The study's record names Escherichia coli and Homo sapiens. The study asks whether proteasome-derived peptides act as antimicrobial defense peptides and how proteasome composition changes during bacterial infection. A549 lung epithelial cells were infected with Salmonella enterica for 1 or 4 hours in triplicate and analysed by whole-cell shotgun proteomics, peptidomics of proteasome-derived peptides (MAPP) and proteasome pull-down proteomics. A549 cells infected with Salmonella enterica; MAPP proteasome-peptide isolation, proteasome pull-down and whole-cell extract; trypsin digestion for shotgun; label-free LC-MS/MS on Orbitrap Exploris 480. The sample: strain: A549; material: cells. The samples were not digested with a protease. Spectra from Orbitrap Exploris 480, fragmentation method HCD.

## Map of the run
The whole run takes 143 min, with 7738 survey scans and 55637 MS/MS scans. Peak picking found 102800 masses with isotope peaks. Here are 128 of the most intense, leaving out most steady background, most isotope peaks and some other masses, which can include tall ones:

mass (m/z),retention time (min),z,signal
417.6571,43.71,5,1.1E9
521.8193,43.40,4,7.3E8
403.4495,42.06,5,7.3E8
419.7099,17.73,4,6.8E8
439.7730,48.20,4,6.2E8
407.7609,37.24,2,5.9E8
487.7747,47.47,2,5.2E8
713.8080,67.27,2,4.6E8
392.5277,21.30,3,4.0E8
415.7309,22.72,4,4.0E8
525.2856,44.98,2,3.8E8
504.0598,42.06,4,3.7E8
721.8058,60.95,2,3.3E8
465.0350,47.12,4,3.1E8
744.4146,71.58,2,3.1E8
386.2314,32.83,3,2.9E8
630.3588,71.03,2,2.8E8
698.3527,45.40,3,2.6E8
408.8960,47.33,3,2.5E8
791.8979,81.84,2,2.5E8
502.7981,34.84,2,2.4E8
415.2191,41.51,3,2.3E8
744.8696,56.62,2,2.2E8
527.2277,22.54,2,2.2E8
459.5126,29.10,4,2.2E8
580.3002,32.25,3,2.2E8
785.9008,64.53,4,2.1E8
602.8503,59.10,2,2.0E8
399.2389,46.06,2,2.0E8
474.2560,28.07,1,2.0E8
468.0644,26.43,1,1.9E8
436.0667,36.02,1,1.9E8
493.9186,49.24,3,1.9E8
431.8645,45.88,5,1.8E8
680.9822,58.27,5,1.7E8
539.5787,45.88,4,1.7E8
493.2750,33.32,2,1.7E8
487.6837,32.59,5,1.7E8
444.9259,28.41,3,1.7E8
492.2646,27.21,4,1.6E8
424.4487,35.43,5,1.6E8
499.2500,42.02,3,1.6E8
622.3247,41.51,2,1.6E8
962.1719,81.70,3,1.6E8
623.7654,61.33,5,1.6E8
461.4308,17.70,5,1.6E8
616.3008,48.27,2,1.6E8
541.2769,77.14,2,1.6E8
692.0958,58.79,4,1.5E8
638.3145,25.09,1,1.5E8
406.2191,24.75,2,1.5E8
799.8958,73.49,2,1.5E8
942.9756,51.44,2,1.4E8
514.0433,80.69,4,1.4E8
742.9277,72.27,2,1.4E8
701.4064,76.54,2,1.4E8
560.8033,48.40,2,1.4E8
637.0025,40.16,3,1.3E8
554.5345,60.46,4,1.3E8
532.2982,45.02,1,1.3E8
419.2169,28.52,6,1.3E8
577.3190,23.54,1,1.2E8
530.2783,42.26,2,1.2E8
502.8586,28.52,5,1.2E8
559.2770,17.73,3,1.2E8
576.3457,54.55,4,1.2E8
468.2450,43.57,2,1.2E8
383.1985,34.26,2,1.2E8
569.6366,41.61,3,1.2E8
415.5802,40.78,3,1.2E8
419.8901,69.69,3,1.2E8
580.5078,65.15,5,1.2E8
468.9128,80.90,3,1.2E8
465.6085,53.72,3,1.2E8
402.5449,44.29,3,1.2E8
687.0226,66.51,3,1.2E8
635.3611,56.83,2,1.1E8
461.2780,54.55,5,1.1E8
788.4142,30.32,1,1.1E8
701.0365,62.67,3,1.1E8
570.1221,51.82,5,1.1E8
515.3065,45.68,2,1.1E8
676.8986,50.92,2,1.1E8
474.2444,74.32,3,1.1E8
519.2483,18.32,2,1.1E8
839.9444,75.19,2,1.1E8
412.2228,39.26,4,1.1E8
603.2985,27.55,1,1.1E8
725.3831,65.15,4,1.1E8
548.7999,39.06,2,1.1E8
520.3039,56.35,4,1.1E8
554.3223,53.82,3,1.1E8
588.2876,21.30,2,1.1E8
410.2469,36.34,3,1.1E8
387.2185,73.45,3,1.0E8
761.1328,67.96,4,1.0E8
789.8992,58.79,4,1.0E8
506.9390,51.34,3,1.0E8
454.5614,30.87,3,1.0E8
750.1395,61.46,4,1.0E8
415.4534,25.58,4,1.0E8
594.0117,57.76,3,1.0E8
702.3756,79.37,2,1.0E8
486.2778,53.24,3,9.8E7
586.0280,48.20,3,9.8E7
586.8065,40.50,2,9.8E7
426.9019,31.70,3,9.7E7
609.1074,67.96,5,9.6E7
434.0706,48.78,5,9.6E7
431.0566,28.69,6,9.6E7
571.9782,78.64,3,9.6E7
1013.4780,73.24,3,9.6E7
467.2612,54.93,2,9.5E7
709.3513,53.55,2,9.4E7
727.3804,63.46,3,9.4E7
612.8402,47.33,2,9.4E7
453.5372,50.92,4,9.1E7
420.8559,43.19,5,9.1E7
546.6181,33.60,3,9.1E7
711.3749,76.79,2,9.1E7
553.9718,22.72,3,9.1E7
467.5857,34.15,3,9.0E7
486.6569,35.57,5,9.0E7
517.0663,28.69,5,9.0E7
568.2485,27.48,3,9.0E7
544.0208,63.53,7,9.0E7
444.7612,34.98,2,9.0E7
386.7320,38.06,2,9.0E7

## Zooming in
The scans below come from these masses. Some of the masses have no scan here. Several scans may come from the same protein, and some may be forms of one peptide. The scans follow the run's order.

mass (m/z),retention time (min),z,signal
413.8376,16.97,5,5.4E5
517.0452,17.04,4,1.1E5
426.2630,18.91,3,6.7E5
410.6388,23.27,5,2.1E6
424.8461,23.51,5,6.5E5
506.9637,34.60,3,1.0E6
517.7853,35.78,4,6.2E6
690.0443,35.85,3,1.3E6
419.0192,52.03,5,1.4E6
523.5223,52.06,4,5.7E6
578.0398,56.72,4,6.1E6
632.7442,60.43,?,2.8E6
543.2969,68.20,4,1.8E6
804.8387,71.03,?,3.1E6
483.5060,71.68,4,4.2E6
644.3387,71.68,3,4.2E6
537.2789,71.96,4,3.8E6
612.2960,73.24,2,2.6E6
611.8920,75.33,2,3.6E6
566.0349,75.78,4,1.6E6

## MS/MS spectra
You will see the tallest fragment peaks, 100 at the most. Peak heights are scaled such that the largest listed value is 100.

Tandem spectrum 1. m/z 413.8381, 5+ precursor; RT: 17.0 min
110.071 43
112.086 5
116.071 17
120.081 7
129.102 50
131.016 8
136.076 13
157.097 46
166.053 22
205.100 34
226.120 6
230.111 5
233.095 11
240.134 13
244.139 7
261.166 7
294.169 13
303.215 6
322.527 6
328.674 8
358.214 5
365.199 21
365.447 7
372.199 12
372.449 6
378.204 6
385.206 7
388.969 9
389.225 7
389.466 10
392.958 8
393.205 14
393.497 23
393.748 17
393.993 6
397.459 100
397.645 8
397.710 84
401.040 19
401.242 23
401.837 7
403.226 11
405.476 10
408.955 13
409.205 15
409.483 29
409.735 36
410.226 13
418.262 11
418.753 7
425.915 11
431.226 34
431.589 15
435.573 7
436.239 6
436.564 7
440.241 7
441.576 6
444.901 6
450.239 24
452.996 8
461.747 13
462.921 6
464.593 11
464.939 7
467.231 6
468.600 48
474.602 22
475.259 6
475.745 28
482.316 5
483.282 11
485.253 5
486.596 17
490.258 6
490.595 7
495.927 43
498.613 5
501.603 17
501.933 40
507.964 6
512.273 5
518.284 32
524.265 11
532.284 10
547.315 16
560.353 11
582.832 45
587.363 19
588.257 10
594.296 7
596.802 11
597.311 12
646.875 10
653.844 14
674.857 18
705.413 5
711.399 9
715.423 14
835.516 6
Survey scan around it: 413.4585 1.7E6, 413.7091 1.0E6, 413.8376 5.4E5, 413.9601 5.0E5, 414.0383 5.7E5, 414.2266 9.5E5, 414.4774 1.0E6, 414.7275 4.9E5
Candidates: {"RHHPQVLSM(+15.99)KFKTGVKR": 0.90}
Peak annotations:
110.071  imm. H
431.226  b(3)+
401.242  p-CH4SO^5 iso1
401.040  p-CH4SO^5
547.315  y(9)-NH3++
294.169  b(2)+
560.353  y(5)+
403.226  a(3)+
418.262  y(7)++
646.875  y(11)-H2O++
328.674  b(5)++
120.081  imm. F
835.516  y(7)+
303.215  y(2)+
378.204  b(6)++
705.413  y(12)++
482.316  y(8)++
112.086  imm. R-NH3

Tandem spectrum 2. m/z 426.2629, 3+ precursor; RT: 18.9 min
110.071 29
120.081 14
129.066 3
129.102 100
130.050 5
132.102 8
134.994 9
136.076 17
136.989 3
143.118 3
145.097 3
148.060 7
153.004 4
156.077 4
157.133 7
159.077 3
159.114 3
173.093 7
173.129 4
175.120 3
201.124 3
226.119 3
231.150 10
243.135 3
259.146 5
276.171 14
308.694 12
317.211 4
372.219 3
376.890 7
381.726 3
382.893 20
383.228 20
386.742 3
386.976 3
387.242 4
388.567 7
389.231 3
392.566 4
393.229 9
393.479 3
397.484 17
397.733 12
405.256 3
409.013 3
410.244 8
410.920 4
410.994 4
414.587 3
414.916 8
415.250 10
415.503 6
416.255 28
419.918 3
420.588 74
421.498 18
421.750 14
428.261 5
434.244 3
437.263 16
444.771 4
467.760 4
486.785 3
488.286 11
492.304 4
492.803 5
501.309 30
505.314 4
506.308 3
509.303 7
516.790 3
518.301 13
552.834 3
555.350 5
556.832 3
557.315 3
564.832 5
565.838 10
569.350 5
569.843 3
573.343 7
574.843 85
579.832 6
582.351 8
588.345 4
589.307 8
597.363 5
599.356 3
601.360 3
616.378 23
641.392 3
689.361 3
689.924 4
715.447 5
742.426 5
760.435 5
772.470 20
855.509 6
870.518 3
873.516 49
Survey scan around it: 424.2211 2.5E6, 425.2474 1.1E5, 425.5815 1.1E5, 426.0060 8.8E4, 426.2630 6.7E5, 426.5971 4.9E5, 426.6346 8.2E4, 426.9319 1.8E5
Candidates: {"KFKTGVKRAEI": 0.99}
Peak annotations:
574.843  y(10)++
420.588  p-NH3+++
873.516  y(8)+
501.309  y(9)++
616.378  y(5)+
772.470  y(7)+
437.263  y(8)++
276.171  b(2)+
120.081  imm. F
308.694  y(5)++
488.286  y(4)+
565.838  y(10)-H2O++
132.102  y(1)+
573.343  b(10)++
855.509  y(8)-H2O+
428.261  y(8)-H2O++
564.832  b(10)-NH3++
715.447  y(6)+
259.146  b(2)-NH3+
492.304  y(9)-H2O++
387.242  b(3)-NH3+
505.314  b(4)+
386.742  y(7)++
159.077  TG internal
243.135  y(2)-H2O+
599.356  y(5)-NH3+
434.244  FKTG internal

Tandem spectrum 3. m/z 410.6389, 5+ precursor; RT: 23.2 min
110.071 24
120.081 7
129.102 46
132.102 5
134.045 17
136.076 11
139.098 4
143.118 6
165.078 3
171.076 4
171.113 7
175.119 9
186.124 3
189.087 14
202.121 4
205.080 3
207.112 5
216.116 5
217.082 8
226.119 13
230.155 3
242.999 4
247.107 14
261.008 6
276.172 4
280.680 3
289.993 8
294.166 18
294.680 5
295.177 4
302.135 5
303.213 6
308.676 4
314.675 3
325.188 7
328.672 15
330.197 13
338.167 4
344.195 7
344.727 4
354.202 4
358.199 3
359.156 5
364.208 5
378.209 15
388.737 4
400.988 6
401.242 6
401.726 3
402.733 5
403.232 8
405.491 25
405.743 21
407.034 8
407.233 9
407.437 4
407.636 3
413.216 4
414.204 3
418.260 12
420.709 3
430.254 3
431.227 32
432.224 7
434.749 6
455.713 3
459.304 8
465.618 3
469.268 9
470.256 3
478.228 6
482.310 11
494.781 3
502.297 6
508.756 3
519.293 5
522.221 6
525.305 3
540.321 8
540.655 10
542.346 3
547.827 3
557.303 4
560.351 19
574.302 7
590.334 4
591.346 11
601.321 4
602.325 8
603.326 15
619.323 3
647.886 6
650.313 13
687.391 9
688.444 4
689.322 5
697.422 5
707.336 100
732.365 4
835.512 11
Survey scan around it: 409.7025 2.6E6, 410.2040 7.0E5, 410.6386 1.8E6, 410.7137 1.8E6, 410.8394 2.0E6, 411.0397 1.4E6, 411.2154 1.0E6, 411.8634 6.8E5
Against scan 1, the neutral mass is about 16.00 Da lighter. Recurring here: that scan's b(3)+, b(5)++, b(6)++, y(2)+, y(5)+, y(7)+, y(7)++ and y(8)++. Moved by the same mass, divided by the ion's charge: scan 1's y(12)++ to 697.422.
Candidates: {"RHHPQVLSMKFKTGVKR": 0.99}
Peak annotations:
431.227  b(3)+
110.071  imm. H
560.351  y(5)+
294.166  b(2)+
328.672  b(5)++
378.209  b(6)++
418.260  y(7)++
482.310  y(8)++
591.346  y(10)++
835.512  y(7)+
540.655  y(14)+++ iso1
407.233  p-NH3^5
175.119  y(1)+
459.304  y(4)+
403.232  a(3)+
540.321  y(14)+++
407.034  p-H2O^5
120.081  imm. F
325.188  PQV internal
647.886  y(11)++
303.213  y(2)+
434.749  b(7)++
207.112  b(3)-H2O++
697.422  y(12)++
216.116  b(3)++
413.216  b(3)-H2O+
344.727  y(6)++
688.444  y(6)+
407.437  p-NH3^5 iso1
407.636  p-NH3^5 iso2
230.155  y(4)++
280.680  y(5)++
547.827  y(9)++
414.204  b(3)-NH3+
542.346  y(5)-H2O+
525.305  PQVLS internal

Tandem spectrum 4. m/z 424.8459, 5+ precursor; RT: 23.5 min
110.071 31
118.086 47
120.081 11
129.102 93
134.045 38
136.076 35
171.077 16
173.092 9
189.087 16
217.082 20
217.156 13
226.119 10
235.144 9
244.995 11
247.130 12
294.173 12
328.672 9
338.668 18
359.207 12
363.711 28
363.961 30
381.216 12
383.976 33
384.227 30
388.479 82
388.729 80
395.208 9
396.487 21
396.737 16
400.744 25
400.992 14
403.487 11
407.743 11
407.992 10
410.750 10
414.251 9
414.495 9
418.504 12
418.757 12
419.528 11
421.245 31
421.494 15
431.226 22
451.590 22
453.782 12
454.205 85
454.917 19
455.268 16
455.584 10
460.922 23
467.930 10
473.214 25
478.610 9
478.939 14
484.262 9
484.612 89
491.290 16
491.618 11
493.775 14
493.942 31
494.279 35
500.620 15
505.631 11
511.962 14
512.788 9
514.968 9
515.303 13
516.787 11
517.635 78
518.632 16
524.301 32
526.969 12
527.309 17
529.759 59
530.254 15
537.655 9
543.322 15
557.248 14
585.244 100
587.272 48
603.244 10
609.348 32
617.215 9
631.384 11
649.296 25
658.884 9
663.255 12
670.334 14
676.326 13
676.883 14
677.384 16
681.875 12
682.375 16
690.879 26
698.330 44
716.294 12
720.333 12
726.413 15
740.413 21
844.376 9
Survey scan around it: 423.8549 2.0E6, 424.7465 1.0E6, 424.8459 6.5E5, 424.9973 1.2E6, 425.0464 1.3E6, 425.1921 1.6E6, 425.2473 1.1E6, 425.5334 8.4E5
Relative to scan 3, this peptide measures about 71.04 Da heavier. The peaks in common include that scan's b(2)+, b(3)+ and b(5)++. Shifted by that mass, divided by the ion's charge: scan 3's y(5)+ to 631.384 (y(6)+ here), y(7)++ to 453.782 (y(8)++ here).
Candidates: {"RHHPQVLSMKFKTGVKRA": 0.90}
Peak annotations:
421.245  p-H2O^5
110.071  imm. H
431.226  b(3)+
294.173  b(2)+
453.782  y(8)++
120.081  imm. F
631.384  y(6)+
328.672  b(5)++

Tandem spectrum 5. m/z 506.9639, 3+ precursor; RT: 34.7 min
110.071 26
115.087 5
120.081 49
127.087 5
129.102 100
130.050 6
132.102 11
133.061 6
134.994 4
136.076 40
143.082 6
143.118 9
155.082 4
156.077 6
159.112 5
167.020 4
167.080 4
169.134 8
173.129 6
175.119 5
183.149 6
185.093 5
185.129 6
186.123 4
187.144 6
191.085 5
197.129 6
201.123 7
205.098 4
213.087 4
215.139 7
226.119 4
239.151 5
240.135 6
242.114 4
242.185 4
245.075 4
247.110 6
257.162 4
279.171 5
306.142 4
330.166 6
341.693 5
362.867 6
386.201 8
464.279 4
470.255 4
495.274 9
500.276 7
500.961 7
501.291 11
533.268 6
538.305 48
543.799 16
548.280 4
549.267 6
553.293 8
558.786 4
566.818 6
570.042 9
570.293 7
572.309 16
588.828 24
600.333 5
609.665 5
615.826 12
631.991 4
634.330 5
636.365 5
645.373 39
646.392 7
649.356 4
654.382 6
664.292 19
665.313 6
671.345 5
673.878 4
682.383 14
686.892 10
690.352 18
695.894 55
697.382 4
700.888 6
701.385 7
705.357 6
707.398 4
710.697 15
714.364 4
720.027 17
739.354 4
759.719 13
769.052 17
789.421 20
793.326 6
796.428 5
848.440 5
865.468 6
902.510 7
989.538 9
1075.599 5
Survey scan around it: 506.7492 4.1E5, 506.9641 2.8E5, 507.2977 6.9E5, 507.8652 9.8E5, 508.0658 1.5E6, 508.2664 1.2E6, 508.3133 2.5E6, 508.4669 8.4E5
Candidates: {"KTLTPISAAYARAR": 0.99}
Peak annotations:
695.894  y(13)++
538.305  y(10)++
136.076  imm. Y
645.373  y(12)++
588.828  y(11)++
501.291  p-NH3+++
686.892  y(13)-H2O++
500.961  p-H2O+++
865.468  y(8)+
848.440  y(8)-NH3+
175.119  y(1)+
1075.599  y(10)+
636.365  y(5)+
707.398  y(6)+
Looks chimeric with: KQEYDESGPSIVHRKCF, 4+, precursor 506.50. Ions: b(2)+ 257.162, b(3)+ 386.201, b(4)+ 549.267, y(4)+ 553.293, b(5)+ 664.292, y(5)+ 690.352, y(6)+ 789.421, y(7)+ 902.510, y(8)+ 989.538

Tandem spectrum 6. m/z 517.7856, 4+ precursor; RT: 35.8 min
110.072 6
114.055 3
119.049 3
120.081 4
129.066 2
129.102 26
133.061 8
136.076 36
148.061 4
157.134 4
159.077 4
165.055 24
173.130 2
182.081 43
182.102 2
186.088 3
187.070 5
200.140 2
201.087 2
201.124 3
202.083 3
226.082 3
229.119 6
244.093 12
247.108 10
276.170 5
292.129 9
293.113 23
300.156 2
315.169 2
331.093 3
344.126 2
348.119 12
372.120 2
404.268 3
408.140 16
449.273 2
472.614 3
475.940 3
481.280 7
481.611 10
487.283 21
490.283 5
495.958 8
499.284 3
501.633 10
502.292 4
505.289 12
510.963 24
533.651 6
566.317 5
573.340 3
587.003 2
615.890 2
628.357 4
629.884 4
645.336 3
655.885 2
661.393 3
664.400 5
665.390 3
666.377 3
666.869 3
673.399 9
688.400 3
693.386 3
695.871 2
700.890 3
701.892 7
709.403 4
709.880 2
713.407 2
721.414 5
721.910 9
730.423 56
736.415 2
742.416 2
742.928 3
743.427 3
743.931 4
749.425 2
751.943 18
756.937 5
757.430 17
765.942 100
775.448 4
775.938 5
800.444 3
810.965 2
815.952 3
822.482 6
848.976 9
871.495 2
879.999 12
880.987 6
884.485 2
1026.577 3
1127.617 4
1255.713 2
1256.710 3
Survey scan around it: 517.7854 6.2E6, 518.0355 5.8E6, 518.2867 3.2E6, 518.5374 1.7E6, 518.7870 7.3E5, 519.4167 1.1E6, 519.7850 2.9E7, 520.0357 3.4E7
Candidates: {"KFKTGVKRAEISNAIDQY": 0.99}
Peak annotations:
765.942  b(14)++
730.423  b(13)++
182.081  y(1)+
136.076  imm. Y
510.963  b(14)+++
293.113  y(2)-NH3+
487.283  b(13)+++
757.430  b(14)-NH3++
408.140  y(3)-NH3+
879.999  b(16)++
244.093  DQ internal
673.399  b(12)++
721.910  b(13)-NH3++
292.129  y(2)-H2O+
822.482  b(15)++
229.119  ID internal
664.400  b(12)-H2O++
756.937  b(14)-H2O++
276.170  b(2)+
721.414  b(13)-H2O++
159.077  TG internal
120.081  imm. F
629.884  b(11)++
201.124  IS internal
573.340  b(10)++
202.083  SN internal
186.088  NA internal
661.393  b(6)+
404.268  b(3)+
315.169  ISN internal
587.003  b(16)+++
449.273  b(12)+++
201.087  AE internal
871.495  b(16)-NH3++
173.130  IS-CO internal
300.156  AID internal

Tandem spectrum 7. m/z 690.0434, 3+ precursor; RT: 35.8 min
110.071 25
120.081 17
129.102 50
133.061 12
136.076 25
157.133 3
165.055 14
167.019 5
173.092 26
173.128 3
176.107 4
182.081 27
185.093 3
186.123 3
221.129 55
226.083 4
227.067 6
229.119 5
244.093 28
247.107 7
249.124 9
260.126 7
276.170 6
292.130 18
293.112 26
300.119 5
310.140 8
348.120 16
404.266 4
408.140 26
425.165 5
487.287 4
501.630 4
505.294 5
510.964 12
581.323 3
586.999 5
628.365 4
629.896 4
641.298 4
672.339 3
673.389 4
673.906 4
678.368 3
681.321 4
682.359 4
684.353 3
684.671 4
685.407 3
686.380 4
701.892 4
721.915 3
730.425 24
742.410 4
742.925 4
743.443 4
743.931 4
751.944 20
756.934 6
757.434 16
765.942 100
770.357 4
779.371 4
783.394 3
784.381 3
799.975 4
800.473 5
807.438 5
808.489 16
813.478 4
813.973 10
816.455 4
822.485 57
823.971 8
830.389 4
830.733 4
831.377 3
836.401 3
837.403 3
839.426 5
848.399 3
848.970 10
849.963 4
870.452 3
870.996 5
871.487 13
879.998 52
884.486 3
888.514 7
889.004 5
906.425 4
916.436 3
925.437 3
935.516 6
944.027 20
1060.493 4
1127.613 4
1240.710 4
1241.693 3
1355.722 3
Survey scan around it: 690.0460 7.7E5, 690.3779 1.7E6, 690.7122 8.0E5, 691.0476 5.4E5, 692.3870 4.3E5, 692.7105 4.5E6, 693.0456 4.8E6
The same neutral mass as scan 6, in a different charge state and at about the same time. The peaks in common include scan 6's b(2)+, b(3)+, b(13)++, b(14)++, b(15)++, b(16)++ and y(1)+.
Candidates: {"KFKTGVKRAEISNAIDQY": 0.99}
Peak annotations:
765.942  b(14)++
822.485  b(15)++
879.998  b(16)++
244.093  DQ internal
182.081  y(1)+
408.140  y(3)-NH3+
293.112  y(2)-NH3+
136.076  imm. Y
730.425  b(13)++
944.027  b(17)++
292.130  y(2)-H2O+
120.081  imm. F
757.434  b(14)-NH3++
871.487  b(16)-NH3++
813.973  b(15)-NH3++
310.140  y(2)+
935.516  b(17)-NH3++
756.934  b(14)-H2O++
276.170  b(2)+
870.996  b(16)-H2O++
229.119  ID internal
425.165  y(3)+
813.478  b(15)-H2O++
906.425  y(8)-NH3+
404.266  b(3)+
721.915  b(13)-NH3++

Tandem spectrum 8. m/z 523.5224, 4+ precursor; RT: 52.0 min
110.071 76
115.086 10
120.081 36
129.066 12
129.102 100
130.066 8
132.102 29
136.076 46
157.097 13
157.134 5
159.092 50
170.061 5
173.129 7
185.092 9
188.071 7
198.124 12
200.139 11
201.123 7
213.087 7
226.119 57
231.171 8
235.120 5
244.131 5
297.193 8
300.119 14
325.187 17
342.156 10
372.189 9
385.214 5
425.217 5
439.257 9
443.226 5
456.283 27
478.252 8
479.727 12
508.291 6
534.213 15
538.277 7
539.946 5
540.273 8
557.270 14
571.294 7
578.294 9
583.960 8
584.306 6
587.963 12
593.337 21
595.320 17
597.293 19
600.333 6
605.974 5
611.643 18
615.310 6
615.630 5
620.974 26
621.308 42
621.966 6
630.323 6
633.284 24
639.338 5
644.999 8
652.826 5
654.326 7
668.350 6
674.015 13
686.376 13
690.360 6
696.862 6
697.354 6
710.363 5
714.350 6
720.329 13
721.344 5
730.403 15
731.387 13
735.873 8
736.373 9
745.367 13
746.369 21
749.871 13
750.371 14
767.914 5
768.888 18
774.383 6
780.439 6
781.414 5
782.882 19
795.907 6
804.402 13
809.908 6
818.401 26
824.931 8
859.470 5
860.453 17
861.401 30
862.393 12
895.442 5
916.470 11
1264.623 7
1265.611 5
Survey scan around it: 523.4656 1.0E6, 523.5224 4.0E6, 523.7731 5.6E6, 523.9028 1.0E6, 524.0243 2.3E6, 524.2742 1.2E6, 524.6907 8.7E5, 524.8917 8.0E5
Candidates: {"AGDKANYWWLRHHPQVL": 0.98}
Peak annotations:
110.071  imm. H
159.092  imm. W
136.076  imm. Y
621.308  b(15)+++ iso1
132.102  y(1)+
456.283  y(4)+
620.974  b(15)+++
818.401  b(13)++
593.337  y(5)+
325.187  PQV internal
860.453  y(13)++
730.403  y(6)+
557.270  b(6)+
750.371  b(12)++ iso1
720.329  b(7)+
674.015  y(16)+++
686.376  y(10)++
749.871  b(12)++
129.066  b(2)+
372.189  b(4)+
439.257  y(4)-NH3+
578.294  b(14)+++
231.171  y(2)+
824.931  y(12)++
425.217  b(5)-H2O+
767.914  y(11)++
443.226  b(5)+

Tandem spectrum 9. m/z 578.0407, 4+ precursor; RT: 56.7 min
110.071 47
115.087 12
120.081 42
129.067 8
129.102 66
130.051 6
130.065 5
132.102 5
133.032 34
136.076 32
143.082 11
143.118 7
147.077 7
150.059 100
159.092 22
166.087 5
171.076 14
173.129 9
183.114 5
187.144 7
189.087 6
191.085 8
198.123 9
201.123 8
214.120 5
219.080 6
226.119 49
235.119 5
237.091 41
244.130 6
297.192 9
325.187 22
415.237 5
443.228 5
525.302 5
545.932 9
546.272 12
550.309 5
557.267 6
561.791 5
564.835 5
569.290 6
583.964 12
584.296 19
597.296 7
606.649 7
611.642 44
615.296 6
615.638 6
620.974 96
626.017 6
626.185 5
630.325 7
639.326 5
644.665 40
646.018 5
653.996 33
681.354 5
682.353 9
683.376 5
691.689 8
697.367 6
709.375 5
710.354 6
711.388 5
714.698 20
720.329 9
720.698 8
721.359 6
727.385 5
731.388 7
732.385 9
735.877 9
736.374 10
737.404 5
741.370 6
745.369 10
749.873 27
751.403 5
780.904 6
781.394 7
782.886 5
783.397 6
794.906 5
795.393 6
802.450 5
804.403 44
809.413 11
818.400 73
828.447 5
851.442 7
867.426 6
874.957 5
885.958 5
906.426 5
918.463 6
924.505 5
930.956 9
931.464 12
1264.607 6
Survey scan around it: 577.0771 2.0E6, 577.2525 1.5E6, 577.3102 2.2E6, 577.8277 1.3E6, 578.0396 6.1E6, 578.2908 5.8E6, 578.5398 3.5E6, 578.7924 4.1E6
Relative to scan 8, this peptide measures about 218.07 Da heavier. Recurring here: that scan's b(2)+, b(5)+, b(6)+, b(7)+, b(12)++, b(13)++ and b(15)+++.
Candidates: {"AGDKANYWWLRHHPQVLSM": 0.99}
Peak annotations:
150.059  y(1)+
620.974  b(15)+++
818.400  b(13)++
226.119  PQ internal
110.071  imm. H
237.091  y(2)+
653.996  b(16)+++
136.076  imm. Y
749.873  b(12)++
325.187  PQV internal
159.092  imm. W
931.464  b(15)++ iso1
546.272  b(13)+++ iso1
720.329  b(7)+
930.956  b(15)++
545.932  b(13)+++
173.129  LS-CO internal
198.123  PQ-CO internal
691.689  b(17)+++
129.067  b(2)+
201.123  LS internal
720.698  b(18)+++
244.130  DK internal
219.080  y(2)-H2O+
557.267  b(6)+
525.302  PQVLS internal
235.119  HP internal
183.114  LS-H2O internal
443.228  b(5)+

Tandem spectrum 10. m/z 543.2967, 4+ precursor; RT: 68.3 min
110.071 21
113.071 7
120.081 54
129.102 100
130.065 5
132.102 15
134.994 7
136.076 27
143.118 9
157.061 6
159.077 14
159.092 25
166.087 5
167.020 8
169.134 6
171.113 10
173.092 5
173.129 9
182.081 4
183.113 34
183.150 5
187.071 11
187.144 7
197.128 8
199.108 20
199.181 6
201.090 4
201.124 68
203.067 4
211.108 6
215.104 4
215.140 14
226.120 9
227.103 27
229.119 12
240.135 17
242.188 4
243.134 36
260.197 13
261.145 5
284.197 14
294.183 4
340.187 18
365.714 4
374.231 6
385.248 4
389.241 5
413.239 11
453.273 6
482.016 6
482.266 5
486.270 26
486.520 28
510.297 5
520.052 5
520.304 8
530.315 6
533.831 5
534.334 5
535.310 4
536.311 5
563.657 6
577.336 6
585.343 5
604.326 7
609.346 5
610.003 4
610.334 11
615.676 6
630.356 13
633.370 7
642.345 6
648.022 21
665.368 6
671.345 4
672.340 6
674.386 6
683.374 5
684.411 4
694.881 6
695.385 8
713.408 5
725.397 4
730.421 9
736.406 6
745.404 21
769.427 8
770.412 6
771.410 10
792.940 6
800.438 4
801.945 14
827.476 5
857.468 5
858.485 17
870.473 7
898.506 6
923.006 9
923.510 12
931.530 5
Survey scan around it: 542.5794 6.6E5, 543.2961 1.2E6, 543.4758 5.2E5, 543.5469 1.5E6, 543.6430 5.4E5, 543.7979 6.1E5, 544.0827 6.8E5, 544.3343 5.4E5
Candidates: {"EVPELLTEAEKKEWVEKL": 0.99}
Peak annotations:
201.124  a(2)+
486.520  y(16)++++ iso1
486.270  y(16)++++
159.092  imm. W
648.022  y(16)+++
745.404  y(12)++
340.187  PEL internal
858.485  y(14)++
132.102  y(1)+
801.945  y(13)++
630.356  y(10)++
260.197  y(2)+
229.119  b(2)+
923.510  y(15)++ iso1
923.006  y(15)++
695.385  y(11)++ iso1
453.273  PELL internal
674.386  y(5)+
694.881  y(11)++
530.315  y(8)++
211.108  b(2)-H2O+
615.676  y(15)+++
792.940  y(13)-H2O++
931.530  y(7)+
389.241  y(3)+
242.188  y(2)-H2O+

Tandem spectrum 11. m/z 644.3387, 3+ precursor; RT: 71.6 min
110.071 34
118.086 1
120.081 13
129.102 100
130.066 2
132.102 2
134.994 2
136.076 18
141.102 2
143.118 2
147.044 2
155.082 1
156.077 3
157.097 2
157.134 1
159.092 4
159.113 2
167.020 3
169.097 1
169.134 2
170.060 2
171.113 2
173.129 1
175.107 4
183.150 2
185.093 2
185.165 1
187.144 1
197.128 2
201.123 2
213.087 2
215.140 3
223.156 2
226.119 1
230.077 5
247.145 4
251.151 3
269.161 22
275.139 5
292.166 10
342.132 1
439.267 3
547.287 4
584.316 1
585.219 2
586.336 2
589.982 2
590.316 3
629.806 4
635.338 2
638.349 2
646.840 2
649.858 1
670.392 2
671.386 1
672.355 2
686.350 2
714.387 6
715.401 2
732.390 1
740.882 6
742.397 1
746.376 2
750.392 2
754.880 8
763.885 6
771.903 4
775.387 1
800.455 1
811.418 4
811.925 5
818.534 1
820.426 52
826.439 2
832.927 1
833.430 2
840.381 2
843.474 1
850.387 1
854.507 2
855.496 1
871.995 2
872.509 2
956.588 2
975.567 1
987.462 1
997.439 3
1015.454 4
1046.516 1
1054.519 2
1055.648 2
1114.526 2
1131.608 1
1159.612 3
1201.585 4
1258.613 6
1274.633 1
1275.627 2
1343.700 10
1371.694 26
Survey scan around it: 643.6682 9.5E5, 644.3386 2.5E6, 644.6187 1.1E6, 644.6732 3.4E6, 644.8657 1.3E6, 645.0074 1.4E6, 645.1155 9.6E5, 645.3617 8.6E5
Candidates: {"YKPDENEVRTLFGLHL": 0.99}
Peak annotations:
820.426  y(14)++
110.071  imm. H
269.161  y(2)+
136.076  imm. Y
120.081  imm. F
292.166  b(2)+
714.387  y(12)++
811.925  y(14)-H2O++ iso1
275.139  b(2)-NH3+
811.418  y(14)-H2O++
547.287  y(14)+++
771.903  y(13)++
251.151  y(2)-H2O+
439.267  y(4)+
590.316  y(15)+++ iso1
586.336  y(5)+
1114.526  b(9)-NH3+
585.219  PDENE internal
589.982  y(15)+++
132.102  y(1)+
342.132  PDE internal
775.387  b(13)++

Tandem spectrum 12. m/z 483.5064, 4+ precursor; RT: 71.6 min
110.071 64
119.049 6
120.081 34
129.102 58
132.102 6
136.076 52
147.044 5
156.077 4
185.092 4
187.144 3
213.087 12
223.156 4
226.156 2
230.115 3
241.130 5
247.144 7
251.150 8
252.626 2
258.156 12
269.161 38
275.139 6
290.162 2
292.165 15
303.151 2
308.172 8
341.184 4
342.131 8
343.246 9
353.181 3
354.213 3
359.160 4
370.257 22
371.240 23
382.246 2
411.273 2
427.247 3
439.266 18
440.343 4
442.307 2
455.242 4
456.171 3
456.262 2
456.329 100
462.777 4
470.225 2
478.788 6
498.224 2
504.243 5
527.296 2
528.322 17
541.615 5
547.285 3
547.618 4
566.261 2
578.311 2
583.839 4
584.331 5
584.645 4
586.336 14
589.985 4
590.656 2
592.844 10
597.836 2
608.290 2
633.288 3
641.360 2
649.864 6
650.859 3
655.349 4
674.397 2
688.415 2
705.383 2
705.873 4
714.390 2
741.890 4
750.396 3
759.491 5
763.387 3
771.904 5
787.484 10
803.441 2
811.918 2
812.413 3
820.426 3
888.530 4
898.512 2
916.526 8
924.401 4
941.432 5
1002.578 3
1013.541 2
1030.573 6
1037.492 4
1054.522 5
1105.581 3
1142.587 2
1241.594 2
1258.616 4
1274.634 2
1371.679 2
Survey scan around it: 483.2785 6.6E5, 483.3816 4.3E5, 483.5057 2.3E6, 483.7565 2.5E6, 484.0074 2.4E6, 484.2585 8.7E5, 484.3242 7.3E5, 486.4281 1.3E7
The same neutral mass as scan 11, at another charge and at about the same time. Recurring here: that scan's y(2)+, y(4)+, y(5)+, y(12)++, y(13)++, y(14)++, y(14)+++ and y(15)+++.
Candidates: {"YKPDENEVRTLFGLHL": 0.99}
Peak annotations:
110.071  imm. H
136.076  imm. Y
269.161  y(2)+
120.081  imm. F
371.240  RTL internal
439.266  y(4)+
528.322  y(9)++
292.165  b(2)+
586.336  y(5)+
258.156  RT internal
213.087  PD internal
592.844  y(10)++
251.150  y(2)-H2O+
308.172  GLH internal
342.131  PDE internal
649.864  y(11)++
275.139  b(2)-NH3+
132.102  y(1)+
478.788  y(8)++
584.331  y(10)-NH3++
504.243  b(4)+
771.904  y(13)++
185.092  PD-CO internal
705.873  y(12)-NH3++
583.839  y(10)-H2O++
547.618  y(14)+++ iso1
589.985  y(15)+++
455.242  FGLH internal
341.184  KPD internal
812.413  y(14)-NH3++ iso1
820.426  y(14)++
456.171  PDEN internal
763.387  y(13)-NH3++
633.288  b(5)+
547.285  y(14)+++
811.918  y(14)-NH3++
226.156  KP internal
608.290  b(10)-NH3++
705.383  y(12)-H2O++
470.225  KPDE internal
252.626  b(4)++
382.246  y(3)+
714.390  y(12)++

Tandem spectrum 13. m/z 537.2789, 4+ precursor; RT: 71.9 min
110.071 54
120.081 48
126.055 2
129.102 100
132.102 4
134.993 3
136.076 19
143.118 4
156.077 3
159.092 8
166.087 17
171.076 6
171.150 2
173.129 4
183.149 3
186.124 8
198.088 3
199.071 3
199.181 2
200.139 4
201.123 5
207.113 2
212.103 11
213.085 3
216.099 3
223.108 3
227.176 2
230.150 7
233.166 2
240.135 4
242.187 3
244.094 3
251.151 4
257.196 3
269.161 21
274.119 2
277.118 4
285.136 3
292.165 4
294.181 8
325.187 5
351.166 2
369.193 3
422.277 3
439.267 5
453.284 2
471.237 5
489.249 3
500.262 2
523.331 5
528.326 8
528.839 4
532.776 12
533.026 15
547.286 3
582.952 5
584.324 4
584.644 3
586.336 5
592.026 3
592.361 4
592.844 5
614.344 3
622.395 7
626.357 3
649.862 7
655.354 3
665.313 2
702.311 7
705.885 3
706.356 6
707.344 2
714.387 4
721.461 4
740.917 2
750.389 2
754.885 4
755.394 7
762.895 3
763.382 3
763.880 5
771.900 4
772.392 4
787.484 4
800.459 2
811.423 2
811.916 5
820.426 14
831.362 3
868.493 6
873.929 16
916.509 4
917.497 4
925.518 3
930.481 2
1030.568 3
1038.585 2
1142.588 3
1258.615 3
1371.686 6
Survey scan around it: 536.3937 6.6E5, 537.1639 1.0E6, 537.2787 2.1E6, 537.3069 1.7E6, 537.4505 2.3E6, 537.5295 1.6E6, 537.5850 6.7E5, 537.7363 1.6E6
Relative to scan 12, the neutral mass is about 215.09 Da heavier. Recurring here: that scan's y(5)+, y(9)++, y(10)++, y(11)++, y(12)++, y(13)++, y(14)++ and y(14)+++.
Candidates: {"QSYKPDENEVRTLFGLHL": 0.99}
Peak annotations:
110.071  imm. H
120.081  imm. F
269.161  y(2)+
136.076  imm. Y
873.929  b(15)-H2O++
533.026  p-NH3++++
820.426  y(14)++
532.776  p-H2O++++
528.326  y(9)++
649.862  y(11)++
702.311  b(6)-NH3+
439.267  y(4)+
586.336  y(5)+
811.916  y(14)-NH3++
763.880  y(13)-NH3++ iso1
592.844  y(10)++
292.165  YK internal
251.151  y(2)-H2O+
132.102  y(1)+
771.900  y(13)++
714.387  y(12)++
763.382  y(13)-NH3++
489.249  b(4)-H2O+
198.088  b(2)-H2O+
547.286  y(14)+++
216.099  b(2)+
199.071  b(2)-NH3+
762.895  y(13)-H2O++
244.094  EN internal
351.166  a(3)+
665.313  b(11)-NH3++
811.423  y(14)-H2O++

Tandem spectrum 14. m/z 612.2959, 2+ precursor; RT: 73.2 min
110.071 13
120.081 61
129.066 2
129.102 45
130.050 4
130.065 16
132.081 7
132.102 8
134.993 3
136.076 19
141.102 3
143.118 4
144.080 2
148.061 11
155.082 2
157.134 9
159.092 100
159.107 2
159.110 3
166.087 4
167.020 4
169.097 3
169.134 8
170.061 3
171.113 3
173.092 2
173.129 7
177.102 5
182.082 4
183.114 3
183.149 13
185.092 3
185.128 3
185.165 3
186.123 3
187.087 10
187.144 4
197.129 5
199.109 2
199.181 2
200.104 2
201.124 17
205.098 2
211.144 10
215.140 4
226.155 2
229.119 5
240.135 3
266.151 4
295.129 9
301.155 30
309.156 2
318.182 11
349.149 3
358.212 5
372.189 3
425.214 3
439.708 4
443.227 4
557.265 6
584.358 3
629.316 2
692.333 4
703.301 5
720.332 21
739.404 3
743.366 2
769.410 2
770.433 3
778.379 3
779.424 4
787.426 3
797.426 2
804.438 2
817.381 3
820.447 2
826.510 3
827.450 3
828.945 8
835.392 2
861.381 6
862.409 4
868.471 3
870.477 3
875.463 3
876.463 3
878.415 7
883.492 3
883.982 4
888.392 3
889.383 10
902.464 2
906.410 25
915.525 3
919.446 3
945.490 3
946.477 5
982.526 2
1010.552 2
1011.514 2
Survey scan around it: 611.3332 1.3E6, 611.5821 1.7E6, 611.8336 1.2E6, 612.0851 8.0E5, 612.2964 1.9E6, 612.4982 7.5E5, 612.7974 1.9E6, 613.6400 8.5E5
Compared with scan 8, this peptide measures about 867.48 Da lighter. Recurring here: that scan's b(2)+, b(4)+, b(5)+, b(6)+, b(7)+ and y(1)+.
Candidates: {"AGDKANYWWL": 0.98}
Peak annotations:
159.092  imm. W
906.410  b(8)+
720.332  b(7)+
136.076  imm. Y
318.182  y(2)+
889.383  b(8)-NH3+
132.102  y(1)+
878.415  a(8)+
557.265  b(6)+
703.301  b(7)-NH3+
443.227  b(5)+
692.333  a(7)+
349.149  ANY internal
425.214  b(5)-H2O+
888.392  b(8)-H2O+
372.189  b(4)+
129.066  b(2)+

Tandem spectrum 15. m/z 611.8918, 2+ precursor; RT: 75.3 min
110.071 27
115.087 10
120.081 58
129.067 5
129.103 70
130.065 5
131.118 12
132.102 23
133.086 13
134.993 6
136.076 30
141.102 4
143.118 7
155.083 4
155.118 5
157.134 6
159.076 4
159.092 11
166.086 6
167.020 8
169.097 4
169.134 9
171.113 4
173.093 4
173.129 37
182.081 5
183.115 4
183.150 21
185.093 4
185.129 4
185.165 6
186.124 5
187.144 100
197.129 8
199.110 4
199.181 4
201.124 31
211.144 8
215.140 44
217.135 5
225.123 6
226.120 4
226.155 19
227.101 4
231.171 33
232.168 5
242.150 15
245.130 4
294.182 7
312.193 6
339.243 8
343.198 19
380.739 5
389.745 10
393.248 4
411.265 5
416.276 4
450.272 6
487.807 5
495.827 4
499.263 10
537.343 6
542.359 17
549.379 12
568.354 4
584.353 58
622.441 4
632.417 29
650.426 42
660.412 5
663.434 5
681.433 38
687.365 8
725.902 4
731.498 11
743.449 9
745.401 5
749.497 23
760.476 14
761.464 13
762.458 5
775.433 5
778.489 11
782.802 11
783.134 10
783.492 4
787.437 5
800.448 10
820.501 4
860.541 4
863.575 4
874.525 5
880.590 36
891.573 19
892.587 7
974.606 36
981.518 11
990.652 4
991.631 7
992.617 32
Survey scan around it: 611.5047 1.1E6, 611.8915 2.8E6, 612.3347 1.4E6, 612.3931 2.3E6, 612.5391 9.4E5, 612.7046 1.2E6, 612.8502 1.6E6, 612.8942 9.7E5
Candidates: {"TLQPKLPITVL": 0.99}
Peak annotations:
187.144  a(2)+
215.140  b(2)+
650.426  PKLPIT internal
681.433  b(6)+
974.606  b(9)-H2O+
880.590  y(8)+
231.171  y(2)+
992.617  b(9)+
132.102  y(1)+
891.573  b(8)+
343.198  b(3)+
542.359  y(5)+
760.476  b(7)-H2O+
761.464  b(7)-NH3+
549.379  PKLPI internal
778.489  b(7)+
389.745  b(7)++
339.243  PKL internal
197.129  b(2)-H2O+
294.182  PIT-H2O internal
991.631  y(9)-NH3+
312.193  PIT internal
537.343  b(10)-H2O++
380.739  b(7)-H2O++
487.807  b(9)-H2O++
568.354  b(5)+
990.652  y(9)-H2O+
863.575  y(8)-NH3+
495.827  y(9)-H2O++

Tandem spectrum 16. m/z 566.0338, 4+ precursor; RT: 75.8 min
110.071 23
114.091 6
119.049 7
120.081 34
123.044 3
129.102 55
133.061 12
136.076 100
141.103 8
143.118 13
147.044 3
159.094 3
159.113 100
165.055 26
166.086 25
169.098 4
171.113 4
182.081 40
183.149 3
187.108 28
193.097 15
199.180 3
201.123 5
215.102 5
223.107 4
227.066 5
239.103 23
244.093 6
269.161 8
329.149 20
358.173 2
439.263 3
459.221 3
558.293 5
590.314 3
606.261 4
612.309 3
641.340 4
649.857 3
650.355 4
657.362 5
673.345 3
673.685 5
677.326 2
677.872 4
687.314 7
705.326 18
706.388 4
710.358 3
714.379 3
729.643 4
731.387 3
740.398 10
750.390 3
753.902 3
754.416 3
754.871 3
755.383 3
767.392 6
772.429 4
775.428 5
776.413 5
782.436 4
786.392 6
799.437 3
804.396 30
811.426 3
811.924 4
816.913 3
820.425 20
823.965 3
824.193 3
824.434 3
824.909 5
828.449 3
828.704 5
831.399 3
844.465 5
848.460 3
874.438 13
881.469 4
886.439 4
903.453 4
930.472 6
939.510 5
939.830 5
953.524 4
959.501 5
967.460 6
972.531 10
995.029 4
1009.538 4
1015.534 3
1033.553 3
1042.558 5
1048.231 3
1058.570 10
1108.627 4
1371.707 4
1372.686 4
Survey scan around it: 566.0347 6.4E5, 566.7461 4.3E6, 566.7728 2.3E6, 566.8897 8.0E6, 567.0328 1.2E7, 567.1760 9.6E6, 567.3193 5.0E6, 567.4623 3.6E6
Against scan 13, this peptide measures about 115.02 Da heavier. The peaks in common include that scan's y(2)+, y(4)+, y(11)++, y(12)++ and y(14)++.
Candidates: {"DQSYKPDENEVRTLFGLHL": 0.90}
Peak annotations:
136.076  imm. Y
120.081  imm. F
110.071  imm. H
820.425  y(14)++
269.161  y(2)+
114.091  y(1)-H2O+
244.093  b(2)+
227.066  b(2)-NH3+
673.685  y(17)+++ iso1
650.355  y(11)++ iso1
641.340  y(11)-NH3++
811.924  y(14)-NH3++
1009.538  y(17)++
714.379  y(12)++
649.857  y(11)++
811.426  y(14)-H2O++
673.345  y(17)+++
439.263  y(4)+

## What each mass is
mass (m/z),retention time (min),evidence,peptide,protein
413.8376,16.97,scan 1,RHHPQVLSM(+15.99)KFKTGVKR,ATIC
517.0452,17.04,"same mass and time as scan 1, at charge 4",RHHPQVLSM(+15.99)KFKTGVKR,ATIC
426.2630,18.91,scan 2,KFKTGVKRAEI,ATIC
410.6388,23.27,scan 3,RHHPQVLSMKFKTGVKR,ATIC
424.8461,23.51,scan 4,RHHPQVLSMKFKTGVKRA,ATIC
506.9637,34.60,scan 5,KTLTPISAAYARAR,ATIC
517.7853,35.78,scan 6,KFKTGVKRAEISNAIDQY,ATIC
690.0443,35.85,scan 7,KFKTGVKRAEISNAIDQY,ATIC
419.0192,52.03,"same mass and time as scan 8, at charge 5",AGDKANYWWLRHHPQVL,ATIC
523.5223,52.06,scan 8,AGDKANYWWLRHHPQVL,ATIC
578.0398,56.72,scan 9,AGDKANYWWLRHHPQVLSM,ATIC
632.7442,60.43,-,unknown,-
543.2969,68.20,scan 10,EVPELLTEAEKKEWVEKL,ATIC
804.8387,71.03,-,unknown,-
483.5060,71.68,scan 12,YKPDENEVRTLFGLHL,ATIC
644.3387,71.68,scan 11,YKPDENEVRTLFGLHL,ATIC
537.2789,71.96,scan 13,QSYKPDENEVRTLFGLHL,ATIC
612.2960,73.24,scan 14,AGDKANYWWL,ATIC
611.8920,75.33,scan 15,TLQPKLPITVL,ATIC
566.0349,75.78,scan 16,DQSYKPDENEVRTLFGLHL,ATIC

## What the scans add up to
- Scans 1, 2, 3, 4, 5, 6, 7, 8, 9, 10, 11, 12, 13, 14, 15 and 16: 13 peptides of Bifunctional purine biosynthesis protein ATIC (ATIC, P31939). These scans cover residues 221-231, 294-307, 368-386, 458-494 and 514-531 of its 592 residues.